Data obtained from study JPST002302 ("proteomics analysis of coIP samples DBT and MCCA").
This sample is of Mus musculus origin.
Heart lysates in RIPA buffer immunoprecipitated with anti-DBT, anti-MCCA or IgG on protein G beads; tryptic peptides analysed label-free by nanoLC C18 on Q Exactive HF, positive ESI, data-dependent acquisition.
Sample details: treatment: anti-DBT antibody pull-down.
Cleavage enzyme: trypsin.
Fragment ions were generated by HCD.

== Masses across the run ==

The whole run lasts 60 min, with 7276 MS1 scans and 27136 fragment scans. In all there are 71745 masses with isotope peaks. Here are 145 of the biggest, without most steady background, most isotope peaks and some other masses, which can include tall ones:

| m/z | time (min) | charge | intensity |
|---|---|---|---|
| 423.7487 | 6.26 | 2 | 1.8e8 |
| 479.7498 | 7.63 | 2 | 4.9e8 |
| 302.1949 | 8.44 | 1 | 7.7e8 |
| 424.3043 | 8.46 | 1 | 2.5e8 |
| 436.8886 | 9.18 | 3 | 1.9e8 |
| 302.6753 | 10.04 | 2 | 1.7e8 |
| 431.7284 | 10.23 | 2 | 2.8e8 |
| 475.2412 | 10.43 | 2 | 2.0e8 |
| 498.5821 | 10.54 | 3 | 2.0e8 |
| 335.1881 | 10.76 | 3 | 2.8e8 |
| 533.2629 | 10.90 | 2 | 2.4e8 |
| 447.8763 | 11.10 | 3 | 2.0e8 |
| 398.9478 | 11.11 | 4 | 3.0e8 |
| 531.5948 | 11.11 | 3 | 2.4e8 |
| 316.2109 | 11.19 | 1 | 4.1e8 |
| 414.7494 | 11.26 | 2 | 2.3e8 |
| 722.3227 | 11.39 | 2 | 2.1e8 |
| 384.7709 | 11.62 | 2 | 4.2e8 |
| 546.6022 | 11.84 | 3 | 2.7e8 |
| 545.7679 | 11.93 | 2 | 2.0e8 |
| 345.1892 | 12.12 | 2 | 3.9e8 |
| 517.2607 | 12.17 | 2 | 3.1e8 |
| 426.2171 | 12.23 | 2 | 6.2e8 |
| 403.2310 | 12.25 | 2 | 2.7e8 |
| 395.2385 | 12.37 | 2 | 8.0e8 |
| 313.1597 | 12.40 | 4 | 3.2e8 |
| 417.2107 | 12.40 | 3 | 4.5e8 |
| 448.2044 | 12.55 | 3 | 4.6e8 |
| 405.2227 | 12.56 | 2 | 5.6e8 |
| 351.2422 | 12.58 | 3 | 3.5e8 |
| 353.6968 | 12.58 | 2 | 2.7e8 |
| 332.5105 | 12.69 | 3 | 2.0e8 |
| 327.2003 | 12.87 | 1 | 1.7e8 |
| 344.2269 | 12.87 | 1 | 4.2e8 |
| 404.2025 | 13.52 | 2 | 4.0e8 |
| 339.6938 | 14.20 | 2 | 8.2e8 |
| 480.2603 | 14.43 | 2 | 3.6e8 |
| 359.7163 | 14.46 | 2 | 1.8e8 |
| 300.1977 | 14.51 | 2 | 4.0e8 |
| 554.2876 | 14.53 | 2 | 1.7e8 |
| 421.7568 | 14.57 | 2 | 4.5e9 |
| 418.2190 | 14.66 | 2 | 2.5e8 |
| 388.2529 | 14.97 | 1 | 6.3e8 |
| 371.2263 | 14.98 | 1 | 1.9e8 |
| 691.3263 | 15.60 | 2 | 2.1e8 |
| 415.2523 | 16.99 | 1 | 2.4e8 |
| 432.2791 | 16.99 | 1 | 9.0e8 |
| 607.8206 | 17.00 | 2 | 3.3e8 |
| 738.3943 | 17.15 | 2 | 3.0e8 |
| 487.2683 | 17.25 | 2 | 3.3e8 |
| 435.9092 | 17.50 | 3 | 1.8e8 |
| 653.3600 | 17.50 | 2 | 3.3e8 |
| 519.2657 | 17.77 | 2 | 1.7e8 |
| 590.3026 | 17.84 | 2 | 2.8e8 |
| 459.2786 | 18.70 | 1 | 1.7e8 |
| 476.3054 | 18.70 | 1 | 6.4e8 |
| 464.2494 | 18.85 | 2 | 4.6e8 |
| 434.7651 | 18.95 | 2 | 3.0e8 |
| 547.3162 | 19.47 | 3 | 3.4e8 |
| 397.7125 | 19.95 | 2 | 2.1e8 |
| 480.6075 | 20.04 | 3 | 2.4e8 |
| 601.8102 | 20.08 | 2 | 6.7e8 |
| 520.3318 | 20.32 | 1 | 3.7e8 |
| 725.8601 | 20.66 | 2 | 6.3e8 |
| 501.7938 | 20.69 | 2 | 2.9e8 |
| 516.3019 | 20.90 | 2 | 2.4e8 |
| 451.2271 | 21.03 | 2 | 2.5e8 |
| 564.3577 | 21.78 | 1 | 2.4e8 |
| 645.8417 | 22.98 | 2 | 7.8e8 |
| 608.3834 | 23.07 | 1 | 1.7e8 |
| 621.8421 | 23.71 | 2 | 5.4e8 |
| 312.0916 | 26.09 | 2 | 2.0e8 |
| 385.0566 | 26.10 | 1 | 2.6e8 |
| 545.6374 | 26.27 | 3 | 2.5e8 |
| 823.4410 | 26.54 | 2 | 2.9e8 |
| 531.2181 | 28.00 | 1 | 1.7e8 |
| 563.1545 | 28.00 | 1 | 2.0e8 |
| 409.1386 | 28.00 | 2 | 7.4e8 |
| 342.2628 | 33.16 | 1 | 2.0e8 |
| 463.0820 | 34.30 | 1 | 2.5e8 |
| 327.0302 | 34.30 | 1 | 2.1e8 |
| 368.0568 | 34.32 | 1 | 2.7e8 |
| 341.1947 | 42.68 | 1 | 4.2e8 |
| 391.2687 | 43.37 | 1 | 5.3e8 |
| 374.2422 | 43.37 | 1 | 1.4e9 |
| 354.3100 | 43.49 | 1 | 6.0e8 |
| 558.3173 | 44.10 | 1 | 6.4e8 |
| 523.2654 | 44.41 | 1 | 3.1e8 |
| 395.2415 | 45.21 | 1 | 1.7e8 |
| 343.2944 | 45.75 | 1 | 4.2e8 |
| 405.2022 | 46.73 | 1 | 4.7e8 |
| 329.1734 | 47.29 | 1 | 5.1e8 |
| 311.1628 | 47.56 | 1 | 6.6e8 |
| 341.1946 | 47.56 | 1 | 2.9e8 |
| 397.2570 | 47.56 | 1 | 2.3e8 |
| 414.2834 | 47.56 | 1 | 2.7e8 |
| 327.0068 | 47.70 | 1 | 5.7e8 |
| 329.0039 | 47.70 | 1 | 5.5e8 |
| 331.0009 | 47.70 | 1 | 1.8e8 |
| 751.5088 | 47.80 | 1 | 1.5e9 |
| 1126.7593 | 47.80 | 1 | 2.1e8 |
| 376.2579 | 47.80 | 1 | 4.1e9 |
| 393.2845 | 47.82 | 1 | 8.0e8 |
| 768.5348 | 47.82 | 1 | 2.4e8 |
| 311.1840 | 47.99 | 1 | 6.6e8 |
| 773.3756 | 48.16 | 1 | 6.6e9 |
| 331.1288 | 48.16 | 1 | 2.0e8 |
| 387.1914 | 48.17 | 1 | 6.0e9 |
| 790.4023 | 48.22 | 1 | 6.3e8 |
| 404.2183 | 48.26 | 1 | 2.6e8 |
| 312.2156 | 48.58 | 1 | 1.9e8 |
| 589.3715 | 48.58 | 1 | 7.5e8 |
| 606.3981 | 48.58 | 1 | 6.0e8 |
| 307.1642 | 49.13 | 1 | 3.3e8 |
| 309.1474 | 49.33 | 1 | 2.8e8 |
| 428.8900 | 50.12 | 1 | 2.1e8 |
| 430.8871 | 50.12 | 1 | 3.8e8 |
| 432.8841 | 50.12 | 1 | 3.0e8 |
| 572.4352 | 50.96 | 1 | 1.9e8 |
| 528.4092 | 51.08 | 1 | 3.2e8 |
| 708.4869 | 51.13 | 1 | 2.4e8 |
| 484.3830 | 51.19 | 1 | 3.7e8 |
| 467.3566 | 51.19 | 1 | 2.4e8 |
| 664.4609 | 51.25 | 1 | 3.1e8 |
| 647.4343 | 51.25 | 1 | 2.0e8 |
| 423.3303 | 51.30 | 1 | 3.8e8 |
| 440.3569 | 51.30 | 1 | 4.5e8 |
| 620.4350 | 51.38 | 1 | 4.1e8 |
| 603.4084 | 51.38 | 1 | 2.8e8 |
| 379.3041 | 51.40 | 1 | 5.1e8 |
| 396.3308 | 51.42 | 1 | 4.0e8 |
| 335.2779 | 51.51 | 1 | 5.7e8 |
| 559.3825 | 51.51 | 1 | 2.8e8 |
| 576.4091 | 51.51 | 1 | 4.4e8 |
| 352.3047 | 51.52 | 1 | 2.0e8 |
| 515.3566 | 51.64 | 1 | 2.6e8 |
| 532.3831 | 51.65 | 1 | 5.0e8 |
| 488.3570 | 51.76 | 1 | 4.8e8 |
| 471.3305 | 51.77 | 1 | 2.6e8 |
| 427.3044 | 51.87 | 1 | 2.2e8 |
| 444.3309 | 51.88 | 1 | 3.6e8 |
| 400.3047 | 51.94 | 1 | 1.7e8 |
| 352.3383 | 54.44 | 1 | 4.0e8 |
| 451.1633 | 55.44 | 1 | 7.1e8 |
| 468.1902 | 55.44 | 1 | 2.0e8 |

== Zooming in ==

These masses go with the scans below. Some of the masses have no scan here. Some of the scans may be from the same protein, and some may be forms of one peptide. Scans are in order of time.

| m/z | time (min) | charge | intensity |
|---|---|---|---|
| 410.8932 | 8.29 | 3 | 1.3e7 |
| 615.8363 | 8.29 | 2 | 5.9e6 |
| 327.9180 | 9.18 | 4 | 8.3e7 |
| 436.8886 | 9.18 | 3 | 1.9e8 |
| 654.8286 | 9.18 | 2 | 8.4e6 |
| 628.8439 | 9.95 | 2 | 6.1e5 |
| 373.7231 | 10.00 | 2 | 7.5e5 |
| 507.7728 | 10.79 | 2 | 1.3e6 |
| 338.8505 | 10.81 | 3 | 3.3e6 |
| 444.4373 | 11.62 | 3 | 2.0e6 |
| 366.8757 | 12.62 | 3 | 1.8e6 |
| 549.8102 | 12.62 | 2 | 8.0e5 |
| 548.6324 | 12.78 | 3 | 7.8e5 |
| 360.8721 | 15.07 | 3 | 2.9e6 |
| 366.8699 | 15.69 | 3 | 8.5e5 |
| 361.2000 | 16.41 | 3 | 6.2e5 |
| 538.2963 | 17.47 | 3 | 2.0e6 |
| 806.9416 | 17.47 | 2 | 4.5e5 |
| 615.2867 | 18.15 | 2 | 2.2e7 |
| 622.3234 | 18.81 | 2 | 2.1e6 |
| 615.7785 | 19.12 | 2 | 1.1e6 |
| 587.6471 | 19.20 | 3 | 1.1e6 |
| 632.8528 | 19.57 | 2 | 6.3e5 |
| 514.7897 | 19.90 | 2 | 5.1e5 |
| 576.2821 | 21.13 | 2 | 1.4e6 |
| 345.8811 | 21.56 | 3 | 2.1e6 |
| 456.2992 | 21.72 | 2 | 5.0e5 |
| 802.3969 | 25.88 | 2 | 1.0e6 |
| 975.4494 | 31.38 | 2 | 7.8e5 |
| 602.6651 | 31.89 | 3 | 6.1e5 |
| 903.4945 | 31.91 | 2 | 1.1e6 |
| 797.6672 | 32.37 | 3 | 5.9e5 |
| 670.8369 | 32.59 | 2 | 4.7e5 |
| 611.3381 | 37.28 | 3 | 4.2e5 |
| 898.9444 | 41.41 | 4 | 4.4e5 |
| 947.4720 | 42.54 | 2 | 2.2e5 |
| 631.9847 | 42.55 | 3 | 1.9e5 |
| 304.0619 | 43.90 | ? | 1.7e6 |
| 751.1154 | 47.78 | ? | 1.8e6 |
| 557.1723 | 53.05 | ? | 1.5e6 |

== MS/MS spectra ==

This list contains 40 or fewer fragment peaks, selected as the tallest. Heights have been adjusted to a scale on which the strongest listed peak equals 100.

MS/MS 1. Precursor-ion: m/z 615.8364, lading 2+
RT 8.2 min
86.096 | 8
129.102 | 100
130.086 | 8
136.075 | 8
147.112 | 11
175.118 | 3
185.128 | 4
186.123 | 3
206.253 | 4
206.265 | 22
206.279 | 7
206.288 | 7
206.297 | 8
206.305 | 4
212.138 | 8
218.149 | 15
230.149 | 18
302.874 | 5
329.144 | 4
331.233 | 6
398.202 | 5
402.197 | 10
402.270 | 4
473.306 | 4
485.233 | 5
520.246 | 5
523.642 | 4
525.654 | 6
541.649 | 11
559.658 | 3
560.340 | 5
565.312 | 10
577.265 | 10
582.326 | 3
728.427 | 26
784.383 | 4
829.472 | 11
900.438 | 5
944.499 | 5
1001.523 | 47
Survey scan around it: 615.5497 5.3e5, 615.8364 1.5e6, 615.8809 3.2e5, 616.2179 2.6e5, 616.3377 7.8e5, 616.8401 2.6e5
What each peak is: 147.112 [y1], 218.149 [y2], 331.233 [y3], 402.270 [y4], 473.306 [y5], 560.340 [y6], 728.427 [y8], 829.472 [y9], 944.499 [y10], 1001.523 [y11], 565.312 [y12^2], 230.149 [b2], 402.197 [b4], 900.438 [b10], 129.102 [y1-H2O], 130.086 [y1-NH3], 212.138 [b2-H2O], 485.233 [b5-H2O], 185.128 [internal AL], 186.123 [internal KG], 398.202 [internal PASAA], 86.096 [immonium L/I]
Best match: TKGDTPASAALAK
Confidence: near certain, 99%

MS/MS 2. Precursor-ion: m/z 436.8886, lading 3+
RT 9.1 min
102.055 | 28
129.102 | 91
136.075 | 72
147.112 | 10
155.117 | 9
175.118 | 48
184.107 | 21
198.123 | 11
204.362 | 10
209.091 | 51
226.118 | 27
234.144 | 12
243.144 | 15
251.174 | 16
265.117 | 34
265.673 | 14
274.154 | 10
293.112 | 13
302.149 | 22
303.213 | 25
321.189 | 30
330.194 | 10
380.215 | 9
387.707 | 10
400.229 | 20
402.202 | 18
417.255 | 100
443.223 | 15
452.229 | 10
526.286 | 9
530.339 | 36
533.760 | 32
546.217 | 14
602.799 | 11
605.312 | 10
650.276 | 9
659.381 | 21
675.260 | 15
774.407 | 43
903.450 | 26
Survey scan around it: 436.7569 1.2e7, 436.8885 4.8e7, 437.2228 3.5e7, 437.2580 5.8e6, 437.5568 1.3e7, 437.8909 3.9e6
What each peak is: 175.118 [y1], 303.213 [y2], 417.255 [y3], 530.339 [y4], 265.673 [y4^2], 659.381 [y5], 330.194 [y5^2], 774.407 [y6], 387.707 [y6^2], 903.450 [y7], 452.229 [y7^2], 533.760 [y8^2], 243.144 [b2], 650.276 [b5], 400.229 [y3-NH3], 321.189 [y5-H2O^2], 443.223 [y7-H2O^2], 226.118 [b2-NH3], 265.117 [internal YE-CO], 293.112 [internal YE], 102.055 [immonium E], 136.075 [immonium Y]
Best match: NKYEDEINKR
Confidence: near certain, 99%

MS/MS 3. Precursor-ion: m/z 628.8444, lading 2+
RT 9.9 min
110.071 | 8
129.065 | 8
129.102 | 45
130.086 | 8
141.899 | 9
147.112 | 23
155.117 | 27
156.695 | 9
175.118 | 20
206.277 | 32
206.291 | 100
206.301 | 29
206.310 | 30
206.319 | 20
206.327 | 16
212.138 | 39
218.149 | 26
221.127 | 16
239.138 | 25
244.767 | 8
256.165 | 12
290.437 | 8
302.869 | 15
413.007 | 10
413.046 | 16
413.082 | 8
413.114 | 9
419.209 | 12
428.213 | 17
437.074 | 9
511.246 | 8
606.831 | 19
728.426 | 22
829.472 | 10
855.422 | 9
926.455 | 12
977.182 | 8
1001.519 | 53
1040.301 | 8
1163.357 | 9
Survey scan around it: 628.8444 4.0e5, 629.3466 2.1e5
Compared with scan 1, this peptide measures about 26.02 Da heavier. Recurring here: that scan's y1, y2, y8, y9 and y11. Moved by the same mass: that scan's b2 to 256.165, b4 to 428.213, b10 to 926.455.
What each peak is: 147.112 [y1], 218.149 [y2], 728.426 [y8], 829.472 [y9], 1001.519 [y11], 256.165 [b2], 428.213 [b4], 855.422 [b9], 926.455 [b10], 129.102 [y1-H2O], 130.086 [y1-NH3], 239.138 [b2-NH3], 511.246 [b5-H2O], 419.209 [b9-H2O^2]
Best match: [+26.0157]-TKGDTPASAALAK
Confidence: likely, 75%

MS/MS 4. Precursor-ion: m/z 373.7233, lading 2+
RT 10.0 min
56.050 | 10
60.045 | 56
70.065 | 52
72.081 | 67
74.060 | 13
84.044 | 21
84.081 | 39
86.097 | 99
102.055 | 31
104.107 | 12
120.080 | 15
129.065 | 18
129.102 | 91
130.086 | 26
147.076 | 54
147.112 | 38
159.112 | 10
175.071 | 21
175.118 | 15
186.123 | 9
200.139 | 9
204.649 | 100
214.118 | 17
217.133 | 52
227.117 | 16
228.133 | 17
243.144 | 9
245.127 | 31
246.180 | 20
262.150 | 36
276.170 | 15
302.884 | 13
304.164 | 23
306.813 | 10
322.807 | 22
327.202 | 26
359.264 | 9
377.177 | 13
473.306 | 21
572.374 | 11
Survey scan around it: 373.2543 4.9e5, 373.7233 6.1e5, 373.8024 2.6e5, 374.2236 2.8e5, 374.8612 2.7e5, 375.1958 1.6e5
What each peak is: 147.112 [y1], 246.180 [y2], 359.264 [y3], 473.306 [y4], 572.374 [y5], 175.071 [b2], 129.102 [y1-H2O], 130.086 [y1-NH3], 60.045 [a1], 147.076 [a2], 327.202 [internal VNL], 72.081 [immonium V], 84.081 [immonium K-NH3], 86.097 [immonium L/I]
Best match: SSVNLVK
Confidence: near certain, 99%

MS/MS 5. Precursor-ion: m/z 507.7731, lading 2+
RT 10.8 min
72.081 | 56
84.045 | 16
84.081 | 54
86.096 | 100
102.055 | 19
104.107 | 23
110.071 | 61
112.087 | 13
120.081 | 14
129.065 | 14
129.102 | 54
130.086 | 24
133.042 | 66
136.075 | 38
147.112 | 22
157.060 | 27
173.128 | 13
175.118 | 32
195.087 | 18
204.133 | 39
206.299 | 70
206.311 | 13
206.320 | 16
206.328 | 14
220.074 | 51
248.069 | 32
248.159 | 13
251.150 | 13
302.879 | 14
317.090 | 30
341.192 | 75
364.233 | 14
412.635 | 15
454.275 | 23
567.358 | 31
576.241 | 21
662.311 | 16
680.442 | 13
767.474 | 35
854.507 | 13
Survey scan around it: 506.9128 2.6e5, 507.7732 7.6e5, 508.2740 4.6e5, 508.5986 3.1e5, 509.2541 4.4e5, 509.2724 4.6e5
What each peak is: 147.112 [y1], 204.133 [y2], 341.192 [y3], 454.275 [y4], 567.358 [y5], 680.442 [y6], 767.474 [y7], 854.507 [y8], 248.069 [b2], 129.102 [y1-H2O], 130.086 [y1-NH3], 317.090 [b3-H2O], 133.042 [a1], 220.074 [a2], 195.087 [internal HG], 251.150 [internal LH], 364.233 [internal LLH], 84.081 [immonium K-NH3], 86.096 [immonium L/I], 110.071 [immonium H]
Best match: C[+57.0215]SSILLHGK
Confidence: near certain, 99%

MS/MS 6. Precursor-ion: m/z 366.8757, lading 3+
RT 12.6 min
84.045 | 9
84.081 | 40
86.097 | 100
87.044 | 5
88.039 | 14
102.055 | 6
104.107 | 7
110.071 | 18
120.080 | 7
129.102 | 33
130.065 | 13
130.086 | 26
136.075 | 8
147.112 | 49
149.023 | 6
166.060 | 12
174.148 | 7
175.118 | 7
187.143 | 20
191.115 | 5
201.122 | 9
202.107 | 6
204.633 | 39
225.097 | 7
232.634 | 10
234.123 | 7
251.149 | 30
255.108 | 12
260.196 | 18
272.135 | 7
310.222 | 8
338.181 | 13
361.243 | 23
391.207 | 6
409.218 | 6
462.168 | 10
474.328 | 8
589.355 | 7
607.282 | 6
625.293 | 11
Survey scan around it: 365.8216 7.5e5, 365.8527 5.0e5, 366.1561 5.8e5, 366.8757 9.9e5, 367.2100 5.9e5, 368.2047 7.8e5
What each peak is: 147.112 [y1], 260.196 [y2], 361.243 [y3], 474.328 [y4], 589.355 [y5], 251.149 [b2], 338.181 [b3], 409.218 [b4], 625.293 [b6], 129.102 [y1-H2O], 130.086 [y1-NH3], 391.207 [b4-H2O], 607.282 [b6-H2O], 225.097 [internal HS], 84.081 [immonium K-NH3], 86.097 [immonium L/I], 88.039 [immonium D], 110.071 [immonium H]
Best match: IHSATDLTLK
Confidence: near certain, 99%

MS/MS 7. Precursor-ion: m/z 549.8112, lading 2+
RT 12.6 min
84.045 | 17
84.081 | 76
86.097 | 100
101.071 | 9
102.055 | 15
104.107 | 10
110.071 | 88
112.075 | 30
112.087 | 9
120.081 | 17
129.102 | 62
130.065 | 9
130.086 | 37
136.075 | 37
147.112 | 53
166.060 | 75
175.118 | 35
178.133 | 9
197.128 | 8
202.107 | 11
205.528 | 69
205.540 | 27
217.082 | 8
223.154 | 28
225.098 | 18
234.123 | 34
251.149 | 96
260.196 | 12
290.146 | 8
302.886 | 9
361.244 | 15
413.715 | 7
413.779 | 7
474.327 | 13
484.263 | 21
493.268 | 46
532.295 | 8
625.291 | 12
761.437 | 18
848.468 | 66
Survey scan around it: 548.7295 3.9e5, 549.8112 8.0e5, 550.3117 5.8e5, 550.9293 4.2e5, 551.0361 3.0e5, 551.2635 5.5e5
Same neutral mass as scan 6, at another charge and at about the same time. Shared peaks include scan 6's b2, b6, y1, y2, y3 and y4.
What each peak is: 147.112 [y1], 260.196 [y2], 361.244 [y3], 474.327 [y4], 761.437 [y7], 848.468 [y8], 493.268 [y9^2], 251.149 [b2], 625.291 [b6], 129.102 [y1-H2O], 130.086 [y1-NH3], 484.263 [y9-H2O^2], 223.154 [a2], 217.082 [internal TD], 225.098 [internal HS], 84.081 [immonium K-NH3], 86.097 [immonium L/I], 110.071 [immonium H]
Best match: IHSATDLTLK
Confidence: near certain, 99%

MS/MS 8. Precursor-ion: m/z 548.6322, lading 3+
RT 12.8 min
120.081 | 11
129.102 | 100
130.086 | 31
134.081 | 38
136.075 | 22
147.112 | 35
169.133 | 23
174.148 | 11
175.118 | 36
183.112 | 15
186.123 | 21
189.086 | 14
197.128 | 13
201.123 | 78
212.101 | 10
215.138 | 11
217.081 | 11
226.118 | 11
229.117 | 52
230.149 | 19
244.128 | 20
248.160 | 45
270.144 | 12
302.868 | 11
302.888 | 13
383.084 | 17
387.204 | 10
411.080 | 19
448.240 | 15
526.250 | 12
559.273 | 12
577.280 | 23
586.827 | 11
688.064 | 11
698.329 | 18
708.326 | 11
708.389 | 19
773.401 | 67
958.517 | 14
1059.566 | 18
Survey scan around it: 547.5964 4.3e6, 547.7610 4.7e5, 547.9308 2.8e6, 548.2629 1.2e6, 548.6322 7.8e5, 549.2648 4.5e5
What each peak is: 147.112 [y1], 248.160 [y2], 448.240 [y4], 577.280 [y5], 773.401 [y7], 387.204 [y7^2], 958.517 [y8], 1059.566 [y9], 586.827 [y10^2], 708.389 [y13^2], 229.117 [b2], 129.102 [y1-H2O], 130.086 [y1-NH3], 230.149 [y2-H2O], 559.273 [y5-H2O], 201.123 [a2], 169.133 [internal PV-CO], 189.086 [internal ES-CO], 197.128 [internal PV], 215.138 [internal LT], 217.081 [internal ES], 226.118 [internal SGV-H2O], 244.128 [internal SGV], 526.250 [internal PVEAE]
Best match: VESGVLTK[+57.0215]PVEAETK
Confidence: very likely, 90%

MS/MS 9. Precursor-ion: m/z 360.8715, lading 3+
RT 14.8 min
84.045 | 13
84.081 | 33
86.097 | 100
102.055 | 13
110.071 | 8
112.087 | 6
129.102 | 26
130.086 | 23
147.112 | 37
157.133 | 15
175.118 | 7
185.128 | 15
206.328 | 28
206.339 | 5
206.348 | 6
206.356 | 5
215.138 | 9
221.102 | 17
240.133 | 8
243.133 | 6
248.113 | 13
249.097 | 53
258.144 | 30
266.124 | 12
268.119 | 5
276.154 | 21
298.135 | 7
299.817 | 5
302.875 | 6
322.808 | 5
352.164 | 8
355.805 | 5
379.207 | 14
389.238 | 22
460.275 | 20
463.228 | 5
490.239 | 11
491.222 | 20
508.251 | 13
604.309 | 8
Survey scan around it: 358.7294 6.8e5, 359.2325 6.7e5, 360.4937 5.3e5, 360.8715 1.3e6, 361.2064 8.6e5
What each peak is: 147.112 [y1], 276.154 [y2], 389.238 [y3], 460.275 [y4], 266.124 [b2], 379.207 [b3], 508.251 [b4], 129.102 [y1-H2O], 130.086 [y1-NH3], 258.144 [y2-H2O], 248.113 [b2-H2O], 249.097 [b2-NH3], 490.239 [b4-H2O], 491.222 [b4-NH3], 604.309 [b5-NH3], 157.133 [internal LA-CO], 185.128 [internal LA], 215.138 [internal IE-CO], 243.133 [internal IE], 84.045 [immonium E-H2O], 84.081 [immonium K-NH3], 86.097 [immonium L/I], 102.055 [immonium E], 110.071 [immonium H]
Best match: QHIELALEK
Confidence: near certain, 99%

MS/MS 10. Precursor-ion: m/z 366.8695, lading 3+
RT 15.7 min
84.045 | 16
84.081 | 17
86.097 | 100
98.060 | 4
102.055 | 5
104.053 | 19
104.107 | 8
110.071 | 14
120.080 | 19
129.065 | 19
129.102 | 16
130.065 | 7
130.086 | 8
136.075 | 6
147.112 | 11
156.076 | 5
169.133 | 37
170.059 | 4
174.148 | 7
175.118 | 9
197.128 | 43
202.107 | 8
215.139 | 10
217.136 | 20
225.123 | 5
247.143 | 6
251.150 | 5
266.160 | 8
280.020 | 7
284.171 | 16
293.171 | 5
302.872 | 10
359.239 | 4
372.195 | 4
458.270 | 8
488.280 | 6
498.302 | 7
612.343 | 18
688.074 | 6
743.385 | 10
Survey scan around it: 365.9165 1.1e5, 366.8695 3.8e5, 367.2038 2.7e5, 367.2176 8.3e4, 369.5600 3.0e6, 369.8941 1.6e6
What each peak is: 147.112 [y1], 284.171 [y2], 498.302 [y4], 612.343 [y5], 743.385 [y6], 372.195 [y6^2], 129.102 [y1-H2O], 130.086 [y1-NH3], 266.160 [y2-H2O], 225.123 [b2-H2O], 102.055 [a1], 215.139 [a2], 251.150 [internal LH], 84.045 [immonium E-H2O], 84.081 [immonium K-NH3], 86.097 [immonium L/I], 104.053 [immonium M], 110.071 [immonium H]
Best match: EILMNTLHK
Confidence: near certain, 99%

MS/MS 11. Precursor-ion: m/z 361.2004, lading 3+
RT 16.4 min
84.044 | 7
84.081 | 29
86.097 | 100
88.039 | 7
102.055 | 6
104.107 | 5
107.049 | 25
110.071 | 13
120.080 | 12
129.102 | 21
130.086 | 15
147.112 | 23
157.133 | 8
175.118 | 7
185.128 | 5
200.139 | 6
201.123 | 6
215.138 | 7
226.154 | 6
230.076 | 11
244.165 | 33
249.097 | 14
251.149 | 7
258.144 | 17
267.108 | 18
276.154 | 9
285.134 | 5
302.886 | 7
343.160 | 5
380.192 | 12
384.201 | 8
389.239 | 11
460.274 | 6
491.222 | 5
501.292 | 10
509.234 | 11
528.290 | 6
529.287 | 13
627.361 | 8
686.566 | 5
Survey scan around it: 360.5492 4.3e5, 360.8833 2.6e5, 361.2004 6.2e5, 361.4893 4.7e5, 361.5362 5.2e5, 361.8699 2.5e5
Against scan 9, this peptide measures about 0.99 Da heavier. The peaks in common include scan 9's y1, y2, y3 and y4. Moved by the same mass: scan 9's b2 to 267.108, b3 to 380.192, b4 to 509.234.
What each peak is: 147.112 [y1], 276.154 [y2], 389.239 [y3], 460.274 [y4], 267.108 [b2], 380.192 [b3], 509.234 [b4], 129.102 [y1-H2O], 130.086 [y1-NH3], 258.144 [y2-H2O], 249.097 [b2-H2O], 491.222 [b4-H2O], 102.055 [a1], 157.133 [internal LA-CO], 185.128 [internal LA], 251.149 [internal HI], 84.044 [immonium E-H2O], 84.081 [immonium K-NH3], 86.097 [immonium L/I], 110.071 [immonium H]
Best match: Q[+0.9840]HIELALEK
Confidence: near certain, 99%

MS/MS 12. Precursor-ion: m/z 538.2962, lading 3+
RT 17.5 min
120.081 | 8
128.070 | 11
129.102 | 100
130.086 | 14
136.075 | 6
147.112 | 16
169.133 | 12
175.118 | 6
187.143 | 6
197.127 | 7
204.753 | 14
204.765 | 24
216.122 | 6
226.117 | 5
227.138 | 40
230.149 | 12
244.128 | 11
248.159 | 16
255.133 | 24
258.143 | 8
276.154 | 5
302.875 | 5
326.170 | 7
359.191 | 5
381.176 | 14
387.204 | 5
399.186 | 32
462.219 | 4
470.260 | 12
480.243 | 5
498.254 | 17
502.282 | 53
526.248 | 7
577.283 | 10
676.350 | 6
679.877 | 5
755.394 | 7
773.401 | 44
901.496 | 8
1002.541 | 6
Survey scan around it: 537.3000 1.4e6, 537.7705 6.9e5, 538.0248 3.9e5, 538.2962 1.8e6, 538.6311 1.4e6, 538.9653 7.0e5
Compared with scan 8, this peptide measures about 31.01 Da lighter. Recurring here: scan 8's y1, y2, y5, y7 and y7^2.
What each peak is: 147.112 [y1], 248.159 [y2], 577.283 [y5], 676.350 [y6], 773.401 [y7], 387.204 [y7^2], 901.496 [y8], 1002.541 [y9], 679.877 [y13^2], 255.133 [b2], 399.186 [b4], 498.254 [b5], 129.102 [y1-H2O], 130.086 [y1-NH3], 230.149 [y2-H2O], 359.191 [y3-H2O], 755.394 [y7-H2O], 381.176 [b4-H2O], 480.243 [b5-H2O], 227.138 [a2], 470.260 [a5], 169.133 [internal PV-CO], 197.127 [internal PV], 226.117 [internal SGV-H2O], 244.128 [internal SGV], 326.170 [internal PVE], 526.248 [internal PVEAE]
Best match: [+26.0157]-VESGVLTKPVEAETK
Confidence: very likely, 90%

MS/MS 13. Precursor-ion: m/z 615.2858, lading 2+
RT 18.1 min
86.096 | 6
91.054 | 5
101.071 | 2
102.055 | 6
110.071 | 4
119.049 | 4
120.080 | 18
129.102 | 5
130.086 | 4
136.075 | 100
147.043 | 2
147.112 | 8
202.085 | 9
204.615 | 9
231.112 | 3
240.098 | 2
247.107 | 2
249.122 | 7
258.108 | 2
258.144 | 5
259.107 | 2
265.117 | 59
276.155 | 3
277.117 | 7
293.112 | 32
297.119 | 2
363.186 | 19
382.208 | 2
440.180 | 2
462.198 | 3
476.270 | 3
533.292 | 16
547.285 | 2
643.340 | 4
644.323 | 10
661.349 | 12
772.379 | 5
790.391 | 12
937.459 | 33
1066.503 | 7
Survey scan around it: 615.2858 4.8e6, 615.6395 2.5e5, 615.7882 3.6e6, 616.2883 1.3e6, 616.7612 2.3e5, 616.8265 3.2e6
What each peak is: 147.112 [y1], 276.155 [y2], 363.186 [y3], 476.270 [y4], 533.292 [y5], 661.349 [y6], 790.391 [y7], 937.459 [y8], 1066.503 [y9], 293.112 [b2], 440.180 [b3], 129.102 [y1-H2O], 130.086 [y1-NH3], 258.144 [y2-H2O], 643.340 [y6-H2O], 644.323 [y6-NH3], 772.379 [y7-H2O], 265.117 [a2], 240.098 [internal EQ-H2O], 249.122 [internal EF-CO], 258.108 [internal EQ], 259.107 [internal EF-H2O], 277.117 [internal EF], 462.198 [internal FEQG], 86.096 [immonium L/I], 101.071 [immonium Q], 102.055 [immonium E], 120.080 [immonium F], 136.075 [immonium Y]
Best match: YEFEQGLSEK
Confidence: near certain, 99%

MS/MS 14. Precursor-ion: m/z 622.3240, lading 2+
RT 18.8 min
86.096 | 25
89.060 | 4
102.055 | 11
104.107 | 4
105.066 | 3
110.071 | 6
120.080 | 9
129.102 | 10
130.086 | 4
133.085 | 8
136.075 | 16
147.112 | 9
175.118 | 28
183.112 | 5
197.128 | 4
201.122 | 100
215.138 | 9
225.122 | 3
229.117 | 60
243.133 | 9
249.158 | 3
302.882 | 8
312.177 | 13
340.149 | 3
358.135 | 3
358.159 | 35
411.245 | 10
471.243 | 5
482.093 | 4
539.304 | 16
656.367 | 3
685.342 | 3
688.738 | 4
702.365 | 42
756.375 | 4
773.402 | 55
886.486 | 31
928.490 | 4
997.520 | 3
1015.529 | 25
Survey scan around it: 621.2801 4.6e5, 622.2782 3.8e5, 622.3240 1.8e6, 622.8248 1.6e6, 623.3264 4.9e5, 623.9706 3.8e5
What each peak is: 175.118 [y1], 312.177 [y2], 411.245 [y3], 539.304 [y4], 702.365 [y5], 773.402 [y6], 886.486 [y7], 1015.529 [y8], 229.117 [b2], 358.159 [b3], 471.243 [b4], 685.342 [y5-NH3], 756.375 [y6-NH3], 997.520 [y8-H2O], 340.149 [b3-H2O], 201.122 [a2], 215.138 [internal LE-CO], 225.122 [internal LE-H2O], 243.133 [internal LE], 86.096 [immonium L/I], 102.055 [immonium E], 110.071 [immonium H], 136.075 [immonium Y]
Best match: DLELAYQVHR
Confidence: near certain, 99%

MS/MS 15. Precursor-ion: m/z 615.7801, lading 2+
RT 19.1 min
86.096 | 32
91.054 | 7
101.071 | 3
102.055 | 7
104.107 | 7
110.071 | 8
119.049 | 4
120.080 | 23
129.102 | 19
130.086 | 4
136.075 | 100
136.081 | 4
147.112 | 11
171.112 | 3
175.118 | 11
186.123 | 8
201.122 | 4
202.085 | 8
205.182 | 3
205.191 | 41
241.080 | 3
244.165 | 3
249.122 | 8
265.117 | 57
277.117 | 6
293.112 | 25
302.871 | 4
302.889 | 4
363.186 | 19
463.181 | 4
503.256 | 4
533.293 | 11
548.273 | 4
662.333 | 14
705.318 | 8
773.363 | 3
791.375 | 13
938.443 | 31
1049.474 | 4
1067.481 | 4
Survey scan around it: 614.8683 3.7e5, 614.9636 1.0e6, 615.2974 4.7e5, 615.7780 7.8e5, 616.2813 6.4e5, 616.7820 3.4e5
Against scan 13, this peptide measures about 0.99 Da heavier. Shared peaks include that scan's b2, y1, y3 and y5. Shifted by that mass: scan 13's y6 to 662.333, y7 to 791.375, y8 to 938.443, y9 to 1067.481.
What each peak is: 147.112 [y1], 363.186 [y3], 533.293 [y5], 662.333 [y6], 791.375 [y7], 938.443 [y8], 1067.481 [y9], 293.112 [b2], 129.102 [y1-H2O], 130.086 [y1-NH3], 773.363 [y7-H2O], 1049.474 [y9-H2O], 265.117 [a2], 171.112 [internal GL], 201.122 [internal LS], 249.122 [internal EF-CO], 277.117 [internal EF], 463.181 [internal FEQ[+0.9840]G], 86.096 [immonium L/I], 102.055 [immonium E], 120.080 [immonium F], 136.075 [immonium Y]
Best match: YEFEQ[+0.9840]GLSEK
Confidence: near certain, 99%

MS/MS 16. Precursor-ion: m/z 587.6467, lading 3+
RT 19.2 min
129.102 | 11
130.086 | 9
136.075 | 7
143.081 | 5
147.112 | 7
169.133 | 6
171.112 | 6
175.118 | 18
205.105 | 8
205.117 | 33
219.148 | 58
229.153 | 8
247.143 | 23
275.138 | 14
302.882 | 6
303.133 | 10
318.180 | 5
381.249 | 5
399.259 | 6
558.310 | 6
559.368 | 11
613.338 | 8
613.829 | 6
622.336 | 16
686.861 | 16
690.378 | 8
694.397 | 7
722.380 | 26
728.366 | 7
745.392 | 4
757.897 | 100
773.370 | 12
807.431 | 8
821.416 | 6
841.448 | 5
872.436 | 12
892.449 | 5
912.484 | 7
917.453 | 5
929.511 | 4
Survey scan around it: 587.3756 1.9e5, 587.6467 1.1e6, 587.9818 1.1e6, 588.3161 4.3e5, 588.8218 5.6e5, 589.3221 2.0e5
What each peak is: 175.118 [y1], 745.392 [y6], 929.511 [y8], 558.310 [y10^2], 622.336 [y11^2], 686.861 [y12^2], 722.380 [y13^2], 757.897 [y14^2], 807.431 [y15^2], 247.143 [b2], 318.180 [b3], 728.366 [y6-NH3], 841.448 [y7-NH3], 912.484 [y8-NH3], 613.338 [y11-H2O^2], 613.829 [y11-NH3^2], 219.148 [a2], 143.081 [internal AA], 171.112 [internal VA]
Best match: FVAAEQSVALGEEVRR
Confidence: near certain, 99%

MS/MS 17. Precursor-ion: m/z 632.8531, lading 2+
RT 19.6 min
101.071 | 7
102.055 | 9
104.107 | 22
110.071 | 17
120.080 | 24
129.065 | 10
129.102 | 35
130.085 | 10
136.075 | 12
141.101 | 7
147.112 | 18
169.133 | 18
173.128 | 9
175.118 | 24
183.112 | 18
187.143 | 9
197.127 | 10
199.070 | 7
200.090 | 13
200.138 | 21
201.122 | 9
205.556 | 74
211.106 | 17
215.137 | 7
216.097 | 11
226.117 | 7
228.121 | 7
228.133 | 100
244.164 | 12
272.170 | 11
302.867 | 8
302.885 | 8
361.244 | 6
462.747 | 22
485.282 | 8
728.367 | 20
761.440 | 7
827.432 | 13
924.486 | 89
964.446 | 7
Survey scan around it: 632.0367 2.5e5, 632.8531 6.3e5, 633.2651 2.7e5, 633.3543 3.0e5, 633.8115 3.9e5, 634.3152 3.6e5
What each peak is: 175.118 [y1], 272.170 [y2], 485.282 [y4], 728.367 [y6], 827.432 [y7], 924.486 [y8], 462.747 [y8^2], 228.133 [b2], 211.106 [b2-NH3], 200.138 [a2], 169.133 [internal PV-CO], 197.127 [internal PV]
Best match: LNIPVNQ[+0.9840]VNPR
Confidence: toss-up, 60%
Also possible: LNIPVN[+0.9840]QVNPR - toss-up, 40%
The doubt is over which residue is modified.

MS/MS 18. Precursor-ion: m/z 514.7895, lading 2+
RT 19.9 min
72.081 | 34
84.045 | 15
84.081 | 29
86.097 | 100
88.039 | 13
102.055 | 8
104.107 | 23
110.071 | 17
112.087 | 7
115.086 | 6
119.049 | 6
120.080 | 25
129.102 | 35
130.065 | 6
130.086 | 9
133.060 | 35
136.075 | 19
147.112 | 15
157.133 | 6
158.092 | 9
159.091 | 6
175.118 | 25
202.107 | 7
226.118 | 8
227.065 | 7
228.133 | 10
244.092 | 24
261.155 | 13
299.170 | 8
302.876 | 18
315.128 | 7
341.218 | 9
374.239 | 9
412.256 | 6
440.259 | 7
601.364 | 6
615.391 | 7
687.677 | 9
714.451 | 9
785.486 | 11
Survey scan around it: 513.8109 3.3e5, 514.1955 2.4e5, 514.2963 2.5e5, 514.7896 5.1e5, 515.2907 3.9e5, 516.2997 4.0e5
What each peak is: 147.112 [y1], 261.155 [y2], 374.239 [y3], 601.364 [y5], 714.451 [y6], 785.486 [y7], 244.092 [b2], 315.128 [b3], 129.102 [y1-H2O], 130.086 [y1-NH3], 227.065 [b2-NH3], 88.039 [a1], 299.170 [internal ALN], 341.218 [internal LNL], 412.256 [internal ALNL], 84.045 [immonium Q-NH3], 84.081 [immonium K-NH3], 86.097 [immonium L/I]
Best match: DQALNLLNK
Confidence: near certain, 99%

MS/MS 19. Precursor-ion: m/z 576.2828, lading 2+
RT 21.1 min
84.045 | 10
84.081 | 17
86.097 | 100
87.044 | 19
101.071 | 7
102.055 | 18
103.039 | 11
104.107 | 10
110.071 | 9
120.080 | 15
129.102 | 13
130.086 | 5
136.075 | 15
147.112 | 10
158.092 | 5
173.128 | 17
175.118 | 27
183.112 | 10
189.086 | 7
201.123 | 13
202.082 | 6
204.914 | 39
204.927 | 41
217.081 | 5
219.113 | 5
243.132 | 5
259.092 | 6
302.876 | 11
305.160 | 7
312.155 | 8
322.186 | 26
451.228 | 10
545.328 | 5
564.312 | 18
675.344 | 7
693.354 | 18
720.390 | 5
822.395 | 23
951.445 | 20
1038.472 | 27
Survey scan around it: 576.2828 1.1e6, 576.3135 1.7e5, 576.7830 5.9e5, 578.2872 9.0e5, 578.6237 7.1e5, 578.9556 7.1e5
What each peak is: 175.118 [y1], 322.186 [y2], 451.228 [y3], 564.312 [y4], 693.354 [y5], 822.395 [y6], 951.445 [y7], 1038.472 [y8], 201.123 [b2], 158.092 [y1-NH3], 305.160 [y2-NH3], 675.344 [y5-H2O], 183.112 [b2-H2O], 312.155 [b3-H2O], 173.128 [a2], 189.086 [internal SE-CO], 217.081 [internal SE], 243.132 [internal EL], 259.092 [internal EQ[+0.9840]], 84.045 [immonium E-H2O], 86.097 [immonium L/I], 102.055 [immonium E], 120.080 [immonium F]
Best match: LSEQ[+0.9840]ELEFR
Confidence: near certain, 99%

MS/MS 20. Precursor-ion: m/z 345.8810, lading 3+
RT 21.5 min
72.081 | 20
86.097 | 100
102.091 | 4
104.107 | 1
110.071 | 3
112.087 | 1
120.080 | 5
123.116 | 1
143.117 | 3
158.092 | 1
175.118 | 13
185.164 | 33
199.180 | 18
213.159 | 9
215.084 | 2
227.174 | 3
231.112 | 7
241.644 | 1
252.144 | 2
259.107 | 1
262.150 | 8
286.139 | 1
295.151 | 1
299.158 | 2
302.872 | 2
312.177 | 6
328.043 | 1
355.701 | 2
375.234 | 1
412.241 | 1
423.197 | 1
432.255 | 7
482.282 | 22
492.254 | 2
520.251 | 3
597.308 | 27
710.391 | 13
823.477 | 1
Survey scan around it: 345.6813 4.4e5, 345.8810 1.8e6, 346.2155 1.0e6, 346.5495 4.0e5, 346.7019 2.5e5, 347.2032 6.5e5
What each peak is: 175.118 [y1], 312.177 [y2], 482.282 [y4], 241.644 [y4^2], 597.308 [y5], 299.158 [y5^2], 710.391 [y6], 355.701 [y6^2], 823.477 [y7], 412.241 [y7^2], 213.159 [b2], 158.092 [y1-NH3], 295.151 [y2-NH3], 185.164 [a2], 199.180 [internal LL-CO], 227.174 [internal LL], 286.139 [internal LDG], 423.197 [internal DGIH], 72.081 [immonium V], 86.097 [immonium L/I], 110.071 [immonium H], 112.087 [immonium R-NH3]
Best match: LVLLDGIHR
Confidence: near certain, 99%

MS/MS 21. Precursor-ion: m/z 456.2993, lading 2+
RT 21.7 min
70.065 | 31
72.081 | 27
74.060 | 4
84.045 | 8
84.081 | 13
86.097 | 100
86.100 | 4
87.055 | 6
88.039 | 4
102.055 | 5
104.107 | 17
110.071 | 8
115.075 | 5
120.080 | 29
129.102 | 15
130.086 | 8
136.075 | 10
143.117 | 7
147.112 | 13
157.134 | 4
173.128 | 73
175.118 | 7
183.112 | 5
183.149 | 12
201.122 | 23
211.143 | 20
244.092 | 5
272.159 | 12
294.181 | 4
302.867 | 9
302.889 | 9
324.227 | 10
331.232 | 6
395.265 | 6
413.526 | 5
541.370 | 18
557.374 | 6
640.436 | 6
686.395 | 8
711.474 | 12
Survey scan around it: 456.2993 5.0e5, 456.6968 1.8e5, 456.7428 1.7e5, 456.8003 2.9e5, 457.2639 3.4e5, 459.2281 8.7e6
What each peak is: 147.112 [y1], 331.232 [y3], 541.370 [y5], 640.436 [y6], 711.474 [y7], 201.122 [b2], 272.159 [b3], 129.102 [y1-H2O], 130.086 [y1-NH3], 183.112 [b2-H2O], 173.128 [a2], 183.149 [internal PI-CO], 211.143 [internal PI], 324.227 [internal PII], 395.265 [internal PIIA], 70.065 [immonium P], 72.081 [immonium V], 84.081 [immonium K-NH3], 86.097 [immonium L/I]
Best match: SLAVPIIAK
Confidence: near certain, 99%

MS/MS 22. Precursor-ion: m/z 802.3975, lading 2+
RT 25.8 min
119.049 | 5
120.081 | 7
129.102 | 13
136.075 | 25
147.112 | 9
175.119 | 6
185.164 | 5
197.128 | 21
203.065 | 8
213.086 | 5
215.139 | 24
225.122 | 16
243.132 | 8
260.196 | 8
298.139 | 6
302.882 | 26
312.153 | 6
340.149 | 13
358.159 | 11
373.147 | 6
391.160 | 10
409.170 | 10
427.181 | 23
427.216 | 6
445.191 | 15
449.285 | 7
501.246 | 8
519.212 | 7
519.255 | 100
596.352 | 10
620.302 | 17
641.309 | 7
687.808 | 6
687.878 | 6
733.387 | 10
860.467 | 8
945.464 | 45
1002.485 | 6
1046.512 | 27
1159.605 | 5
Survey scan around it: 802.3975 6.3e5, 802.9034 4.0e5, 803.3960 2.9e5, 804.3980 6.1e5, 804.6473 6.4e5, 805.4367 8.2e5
What each peak is: 147.112 [y1], 519.255 [y4], 620.302 [y5], 733.387 [y6], 945.464 [y8], 1046.512 [y9], 1159.605 [y10], 243.132 [b2], 358.159 [b3], 445.191 [b4], 129.102 [y1-H2O], 501.246 [y4-H2O], 225.122 [b2-H2O], 340.149 [b3-H2O], 427.181 [b4-H2O], 641.309 [b6-H2O], 215.139 [a2], 203.065 [internal DS], 213.086 [internal PD], 373.147 [internal PGW[+31.9898]], 427.216 [internal ITPD]
Best match: ELDSITPDITPGW[+31.9898]K
Confidence: very likely, 85%

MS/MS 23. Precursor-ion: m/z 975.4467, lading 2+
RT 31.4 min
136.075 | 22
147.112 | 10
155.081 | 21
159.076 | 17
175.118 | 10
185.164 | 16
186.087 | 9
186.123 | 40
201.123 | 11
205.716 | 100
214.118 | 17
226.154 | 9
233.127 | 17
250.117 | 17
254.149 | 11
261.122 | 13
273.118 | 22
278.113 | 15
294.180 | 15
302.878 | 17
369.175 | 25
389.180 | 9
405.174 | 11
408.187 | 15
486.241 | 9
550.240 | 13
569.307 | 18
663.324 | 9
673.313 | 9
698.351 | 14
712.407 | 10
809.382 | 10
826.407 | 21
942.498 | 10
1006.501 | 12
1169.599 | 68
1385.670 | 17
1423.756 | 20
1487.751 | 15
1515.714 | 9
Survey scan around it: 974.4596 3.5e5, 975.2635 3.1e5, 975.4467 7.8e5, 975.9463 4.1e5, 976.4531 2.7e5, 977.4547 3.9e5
What each peak is: 147.112 [y1], 294.180 [y2], 569.307 [y4], 698.351 [y5], 826.407 [y6], 1169.599 [y9], 1385.670 [y11], 159.076 [b2], 273.118 [b3], 809.382 [y6-NH3], 405.174 [internal QEF], 136.075 [immonium Y]
Best match: SANYETDPFVQEFQFK
Confidence: near certain, 99%

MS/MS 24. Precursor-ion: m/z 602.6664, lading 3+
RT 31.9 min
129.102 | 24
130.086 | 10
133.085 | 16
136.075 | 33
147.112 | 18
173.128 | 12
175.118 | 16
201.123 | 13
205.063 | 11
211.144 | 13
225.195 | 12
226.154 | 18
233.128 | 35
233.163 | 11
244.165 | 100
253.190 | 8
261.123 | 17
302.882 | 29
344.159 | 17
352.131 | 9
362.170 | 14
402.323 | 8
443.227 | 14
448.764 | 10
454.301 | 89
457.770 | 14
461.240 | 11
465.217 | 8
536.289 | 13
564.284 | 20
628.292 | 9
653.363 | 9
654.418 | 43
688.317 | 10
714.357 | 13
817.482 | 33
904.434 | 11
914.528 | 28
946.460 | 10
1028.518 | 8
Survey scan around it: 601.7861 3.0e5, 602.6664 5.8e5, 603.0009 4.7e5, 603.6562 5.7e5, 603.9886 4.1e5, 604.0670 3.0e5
What each peak is: 147.112 [y1], 244.165 [y2], 454.301 [y4], 654.418 [y6], 817.482 [y7], 914.528 [y8], 457.770 [y8^2], 465.217 [b4], 564.284 [b5], 129.102 [y1-H2O], 130.086 [y1-NH3], 226.154 [y2-H2O], 448.764 [y8-H2O^2], 233.163 [a2], 536.289 [a5], 173.128 [internal TV-CO], 201.123 [internal TV], 205.063 [internal GM[+15.9949]], 211.144 [internal PL], 233.128 [internal PY-CO], 261.123 [internal PY], 344.159 [internal PYT-H2O], 352.131 [internal FGM[+15.9949]], 362.170 [internal PYT], 461.240 [internal PYTV], 136.075 [immonium Y]
Best match: LFGM[+15.9949]VLGSAPYTVPLPK
Confidence: near certain, 99%

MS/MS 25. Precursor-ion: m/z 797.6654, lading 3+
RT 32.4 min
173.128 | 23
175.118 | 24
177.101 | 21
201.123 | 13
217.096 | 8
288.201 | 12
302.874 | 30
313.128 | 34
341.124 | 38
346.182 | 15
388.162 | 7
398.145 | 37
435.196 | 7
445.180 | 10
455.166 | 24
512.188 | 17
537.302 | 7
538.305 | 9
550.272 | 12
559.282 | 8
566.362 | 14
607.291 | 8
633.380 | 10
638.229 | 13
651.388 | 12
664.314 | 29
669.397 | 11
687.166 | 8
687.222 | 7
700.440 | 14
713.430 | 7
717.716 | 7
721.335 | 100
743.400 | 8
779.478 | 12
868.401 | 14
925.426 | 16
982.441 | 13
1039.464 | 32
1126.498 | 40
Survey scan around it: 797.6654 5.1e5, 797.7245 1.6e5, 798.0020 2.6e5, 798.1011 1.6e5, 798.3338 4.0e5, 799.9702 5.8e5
What each peak is: 175.118 [y1], 346.182 [y4], 550.272 [y6], 607.291 [y7], 664.314 [y8], 868.401 [y10], 925.426 [y11], 982.441 [y12]
Best match: C[+57.0215]AFAGGYGGGFGSGYGGGFGGGFGGGR
Confidence: very likely, 90%

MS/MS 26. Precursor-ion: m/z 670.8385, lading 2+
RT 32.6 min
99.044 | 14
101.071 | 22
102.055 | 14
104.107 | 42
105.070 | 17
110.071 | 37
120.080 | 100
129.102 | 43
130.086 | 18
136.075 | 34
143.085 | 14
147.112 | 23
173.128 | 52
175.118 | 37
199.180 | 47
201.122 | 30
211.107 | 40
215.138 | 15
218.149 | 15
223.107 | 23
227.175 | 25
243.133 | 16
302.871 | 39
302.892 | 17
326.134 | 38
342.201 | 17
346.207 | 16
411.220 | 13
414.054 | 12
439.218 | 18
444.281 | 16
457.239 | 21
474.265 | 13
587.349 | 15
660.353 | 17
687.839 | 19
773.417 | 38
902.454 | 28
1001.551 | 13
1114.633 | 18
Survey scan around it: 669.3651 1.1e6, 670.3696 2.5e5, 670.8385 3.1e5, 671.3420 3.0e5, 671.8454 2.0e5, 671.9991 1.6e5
What each peak is: 147.112 [y1], 218.149 [y2], 346.207 [y3], 474.265 [y4], 587.349 [y5], 773.417 [y7], 902.454 [y8], 211.107 [b2], 326.134 [b3], 439.218 [b4], 129.102 [y1-H2O], 130.086 [y1-NH3], 201.122 [y2-NH3], 457.239 [y4-NH3], 411.220 [a4], 101.071 [immonium Q], 102.055 [immonium E]
Best match: LN[-17.0265]DLEDALQQAK
Confidence: likely, 75%

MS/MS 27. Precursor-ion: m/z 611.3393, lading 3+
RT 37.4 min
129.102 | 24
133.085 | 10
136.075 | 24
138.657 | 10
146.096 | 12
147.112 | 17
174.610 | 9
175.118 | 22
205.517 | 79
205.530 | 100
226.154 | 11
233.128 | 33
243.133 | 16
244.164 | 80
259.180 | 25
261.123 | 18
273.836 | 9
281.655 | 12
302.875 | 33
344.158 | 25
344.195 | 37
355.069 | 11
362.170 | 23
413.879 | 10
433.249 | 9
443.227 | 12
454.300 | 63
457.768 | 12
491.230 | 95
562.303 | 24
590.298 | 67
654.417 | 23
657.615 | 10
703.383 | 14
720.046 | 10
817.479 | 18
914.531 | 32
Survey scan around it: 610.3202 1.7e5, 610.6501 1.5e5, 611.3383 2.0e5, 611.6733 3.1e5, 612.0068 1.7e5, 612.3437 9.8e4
Relative to scan 24, this peptide measures about 26.02 Da heavier. Shared peaks include scan 24's y1, y2, y4, y6, y7, y8 and y8^2. Moved by the same mass: that scan's b4 to 491.230, b5 to 590.298.
What each peak is: 147.112 [y1], 244.164 [y2], 454.300 [y4], 654.417 [y6], 817.479 [y7], 914.531 [y8], 457.768 [y8^2], 344.195 [b3], 491.230 [b4], 590.298 [b5], 703.383 [b6], 129.102 [y1-H2O], 226.154 [y2-H2O], 259.180 [a2], 562.303 [a5], 233.128 [internal PY-CO], 261.123 [internal PY], 344.158 [internal PYT-H2O], 362.170 [internal PYT], 136.075 [immonium Y]
Best match: [+26.0157]-LFGM[+15.9949]VLGSAPYTVPLPK
Confidence: very likely, 90%

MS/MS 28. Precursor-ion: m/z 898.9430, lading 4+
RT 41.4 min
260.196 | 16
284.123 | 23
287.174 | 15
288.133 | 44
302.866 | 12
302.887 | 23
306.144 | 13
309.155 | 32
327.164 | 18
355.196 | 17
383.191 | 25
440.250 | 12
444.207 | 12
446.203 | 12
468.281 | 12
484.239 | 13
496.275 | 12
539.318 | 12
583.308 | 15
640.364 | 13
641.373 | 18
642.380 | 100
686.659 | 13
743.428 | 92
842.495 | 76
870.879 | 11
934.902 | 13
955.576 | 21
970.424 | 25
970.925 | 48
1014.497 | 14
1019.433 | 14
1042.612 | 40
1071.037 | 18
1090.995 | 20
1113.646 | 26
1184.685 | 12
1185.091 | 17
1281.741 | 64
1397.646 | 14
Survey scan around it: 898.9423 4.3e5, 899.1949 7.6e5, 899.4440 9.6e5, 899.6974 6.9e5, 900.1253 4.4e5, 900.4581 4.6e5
What each peak is: 260.196 [y2], 1042.612 [y9], 1113.646 [y10], 1184.685 [y11], 1281.741 [y12], 641.373 [y12^2], 444.207 [b8^2]
Best match: C[+57.0215]QIKNDAGMQEC[+57.0215]YATLSVLEPAAIVEKPESIK
Confidence: toss-up, 60%

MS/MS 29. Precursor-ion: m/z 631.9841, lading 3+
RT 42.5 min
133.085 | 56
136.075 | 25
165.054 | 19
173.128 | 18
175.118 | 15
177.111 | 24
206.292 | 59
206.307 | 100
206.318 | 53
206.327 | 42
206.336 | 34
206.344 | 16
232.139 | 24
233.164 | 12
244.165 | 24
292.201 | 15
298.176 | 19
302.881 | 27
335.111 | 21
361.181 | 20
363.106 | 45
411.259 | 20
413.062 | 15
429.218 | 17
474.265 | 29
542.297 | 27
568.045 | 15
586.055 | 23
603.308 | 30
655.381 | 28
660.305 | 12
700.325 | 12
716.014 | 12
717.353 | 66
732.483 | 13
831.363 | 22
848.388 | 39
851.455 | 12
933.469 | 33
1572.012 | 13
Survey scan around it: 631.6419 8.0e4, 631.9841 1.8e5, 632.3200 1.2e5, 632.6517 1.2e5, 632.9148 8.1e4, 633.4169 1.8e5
What each peak is: 175.118 [y1], 232.139 [y2], 361.181 [y3], 474.265 [y4], 603.308 [y5], 717.353 [y6], 848.388 [y7], 429.218 [b4], 542.297 [b5], 655.381 [b6], 933.469 [b8], 700.325 [y6-NH3], 831.363 [y7-NH3], 298.176 [internal PSL], 411.259 [internal PSLI], 136.075 [immonium Y]
Best match: MPSLIIYDIMNELEGR
Confidence: near certain, 99%

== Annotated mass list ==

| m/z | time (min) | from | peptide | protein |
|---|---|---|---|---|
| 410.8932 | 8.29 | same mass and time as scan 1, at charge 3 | TKGDTPASAALAK | a variant or close relative of Immt |
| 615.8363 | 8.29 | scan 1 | TKGDTPASAALAK | a variant or close relative of Immt |
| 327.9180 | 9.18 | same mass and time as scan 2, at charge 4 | NKYEDEINKR | KRT1 of Homo sapiens (or a close relative), a contaminant |
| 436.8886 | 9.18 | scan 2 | NKYEDEINKR | KRT1 of Homo sapiens (or a close relative), a contaminant |
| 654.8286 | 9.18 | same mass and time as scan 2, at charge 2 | NKYEDEINKR | KRT1 of Homo sapiens (or a close relative), a contaminant |
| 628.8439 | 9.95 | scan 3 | [+26.0157]-TKGDTPASAALAK (uncertain) | a variant or close relative of Immt, if the peptide is right |
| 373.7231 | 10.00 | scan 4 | SSVNLVK | Hspa12b |
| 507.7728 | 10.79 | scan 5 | C[+57.0215]SSILLHGK | Atp1a1 |
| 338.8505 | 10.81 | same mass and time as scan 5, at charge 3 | C[+57.0215]SSILLHGK | Atp1a1 |
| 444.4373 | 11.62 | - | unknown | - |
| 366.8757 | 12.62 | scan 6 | IHSATDLTLK | Hspa12b |
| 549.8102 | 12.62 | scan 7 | IHSATDLTLK | Hspa12b |
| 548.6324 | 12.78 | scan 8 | VESGVLTK[+57.0215]PVEAETK | - |
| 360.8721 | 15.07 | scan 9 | QHIELALEK | Immt |
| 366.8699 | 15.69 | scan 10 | EILMNTLHK | Vwa8 |
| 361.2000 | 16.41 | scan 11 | Q[+0.9840]HIELALEK | Immt |
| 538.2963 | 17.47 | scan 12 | [+26.0157]-VESGVLTKPVEAETK | - |
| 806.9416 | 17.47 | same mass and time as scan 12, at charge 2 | [+26.0157]-VESGVLTKPVEAETK | - |
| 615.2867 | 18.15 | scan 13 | YEFEQGLSEK | Immt |
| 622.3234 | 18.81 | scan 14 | DLELAYQVHR | Ptcd3 |
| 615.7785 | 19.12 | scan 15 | YEFEQ[+0.9840]GLSEK | Immt |
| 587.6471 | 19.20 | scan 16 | FVAAEQSVALGEEVRR | Hspa12b |
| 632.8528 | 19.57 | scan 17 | LNIPVNQ[+0.9840]VNPR (site uncertain) | Atp1a1 |
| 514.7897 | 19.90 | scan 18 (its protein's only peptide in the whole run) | DQALNLLNK | Unc45b (rests on one peptide) |
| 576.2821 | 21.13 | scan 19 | LSEQ[+0.9840]ELEFR | Immt |
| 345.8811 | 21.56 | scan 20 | LVLLDGIHR | Vwa8 |
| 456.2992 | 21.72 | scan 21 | SLAVPIIAK | Ttn |
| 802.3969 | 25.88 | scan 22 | ELDSITPDITPGW[+31.9898]K | Immt |
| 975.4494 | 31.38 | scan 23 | SANYETDPFVQEFQFK | Ago3 |
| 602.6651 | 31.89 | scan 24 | LFGM[+15.9949]VLGSAPYTVPLPK | Immt |
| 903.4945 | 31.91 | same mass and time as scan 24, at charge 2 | LFGM[+15.9949]VLGSAPYTVPLPK | Immt |
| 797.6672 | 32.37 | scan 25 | C[+57.0215]AFAGGYGGGFGSGYGGGFGGGFGGGR | - |
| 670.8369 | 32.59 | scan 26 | LN[-17.0265]DLEDALQQAK (uncertain) | KRT1 of Homo sapiens (or a close relative), a contaminant, if the peptide is right |
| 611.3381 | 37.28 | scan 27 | [+26.0157]-LFGM[+15.9949]VLGSAPYTVPLPK | Immt |
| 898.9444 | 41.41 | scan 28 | C[+57.0215]QIKNDAGMQEC[+57.0215]YATLSVLEPAAIVEKPESIK (uncertain) | Ttn, if the peptide is right |
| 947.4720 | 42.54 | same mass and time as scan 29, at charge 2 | MPSLIIYDIMNELEGR | Ptcd3 |
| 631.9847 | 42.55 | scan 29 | MPSLIIYDIMNELEGR | Ptcd3 |
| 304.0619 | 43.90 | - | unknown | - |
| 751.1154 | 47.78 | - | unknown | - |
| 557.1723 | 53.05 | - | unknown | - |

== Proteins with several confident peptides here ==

- Scans 1, 9, 11, 13, 15, 19, 22, 24 and 27: 6 peptides of MICOS complex subunit Mic60 (Immt, Q8CAQ8) or of its close relatives. Scan 3 may belong here too.
- Scans 4, 6, 7 and 16: 3 peptides of Heat shock 70 kDa protein 12B (Hspa12b, Q9CZJ2). These scans cover residues 147-156, 433-439 and 577-592 of its 685 residues.
- Scans 5 and 17: 2 peptides of Sodium/potassium-transporting ATPase subunit alpha-1 (Atp1a1, Q8VDN2). These scans cover residues 518-526 and 648-658 of its 1023 residues.
- Scans 10 and 20: 2 peptides of von Willebrand factor A domain-containing protein 8 (Vwa8, Q8CC88). These scans cover residues 509-517 and 1013-1021 of its 1905 residues.
- Scans 14 and 29: 2 peptides of Small ribosomal subunit protein mS39 (Ptcd3, Q14C51). These scans cover residues 388-403 and 428-437 of its 685 residues.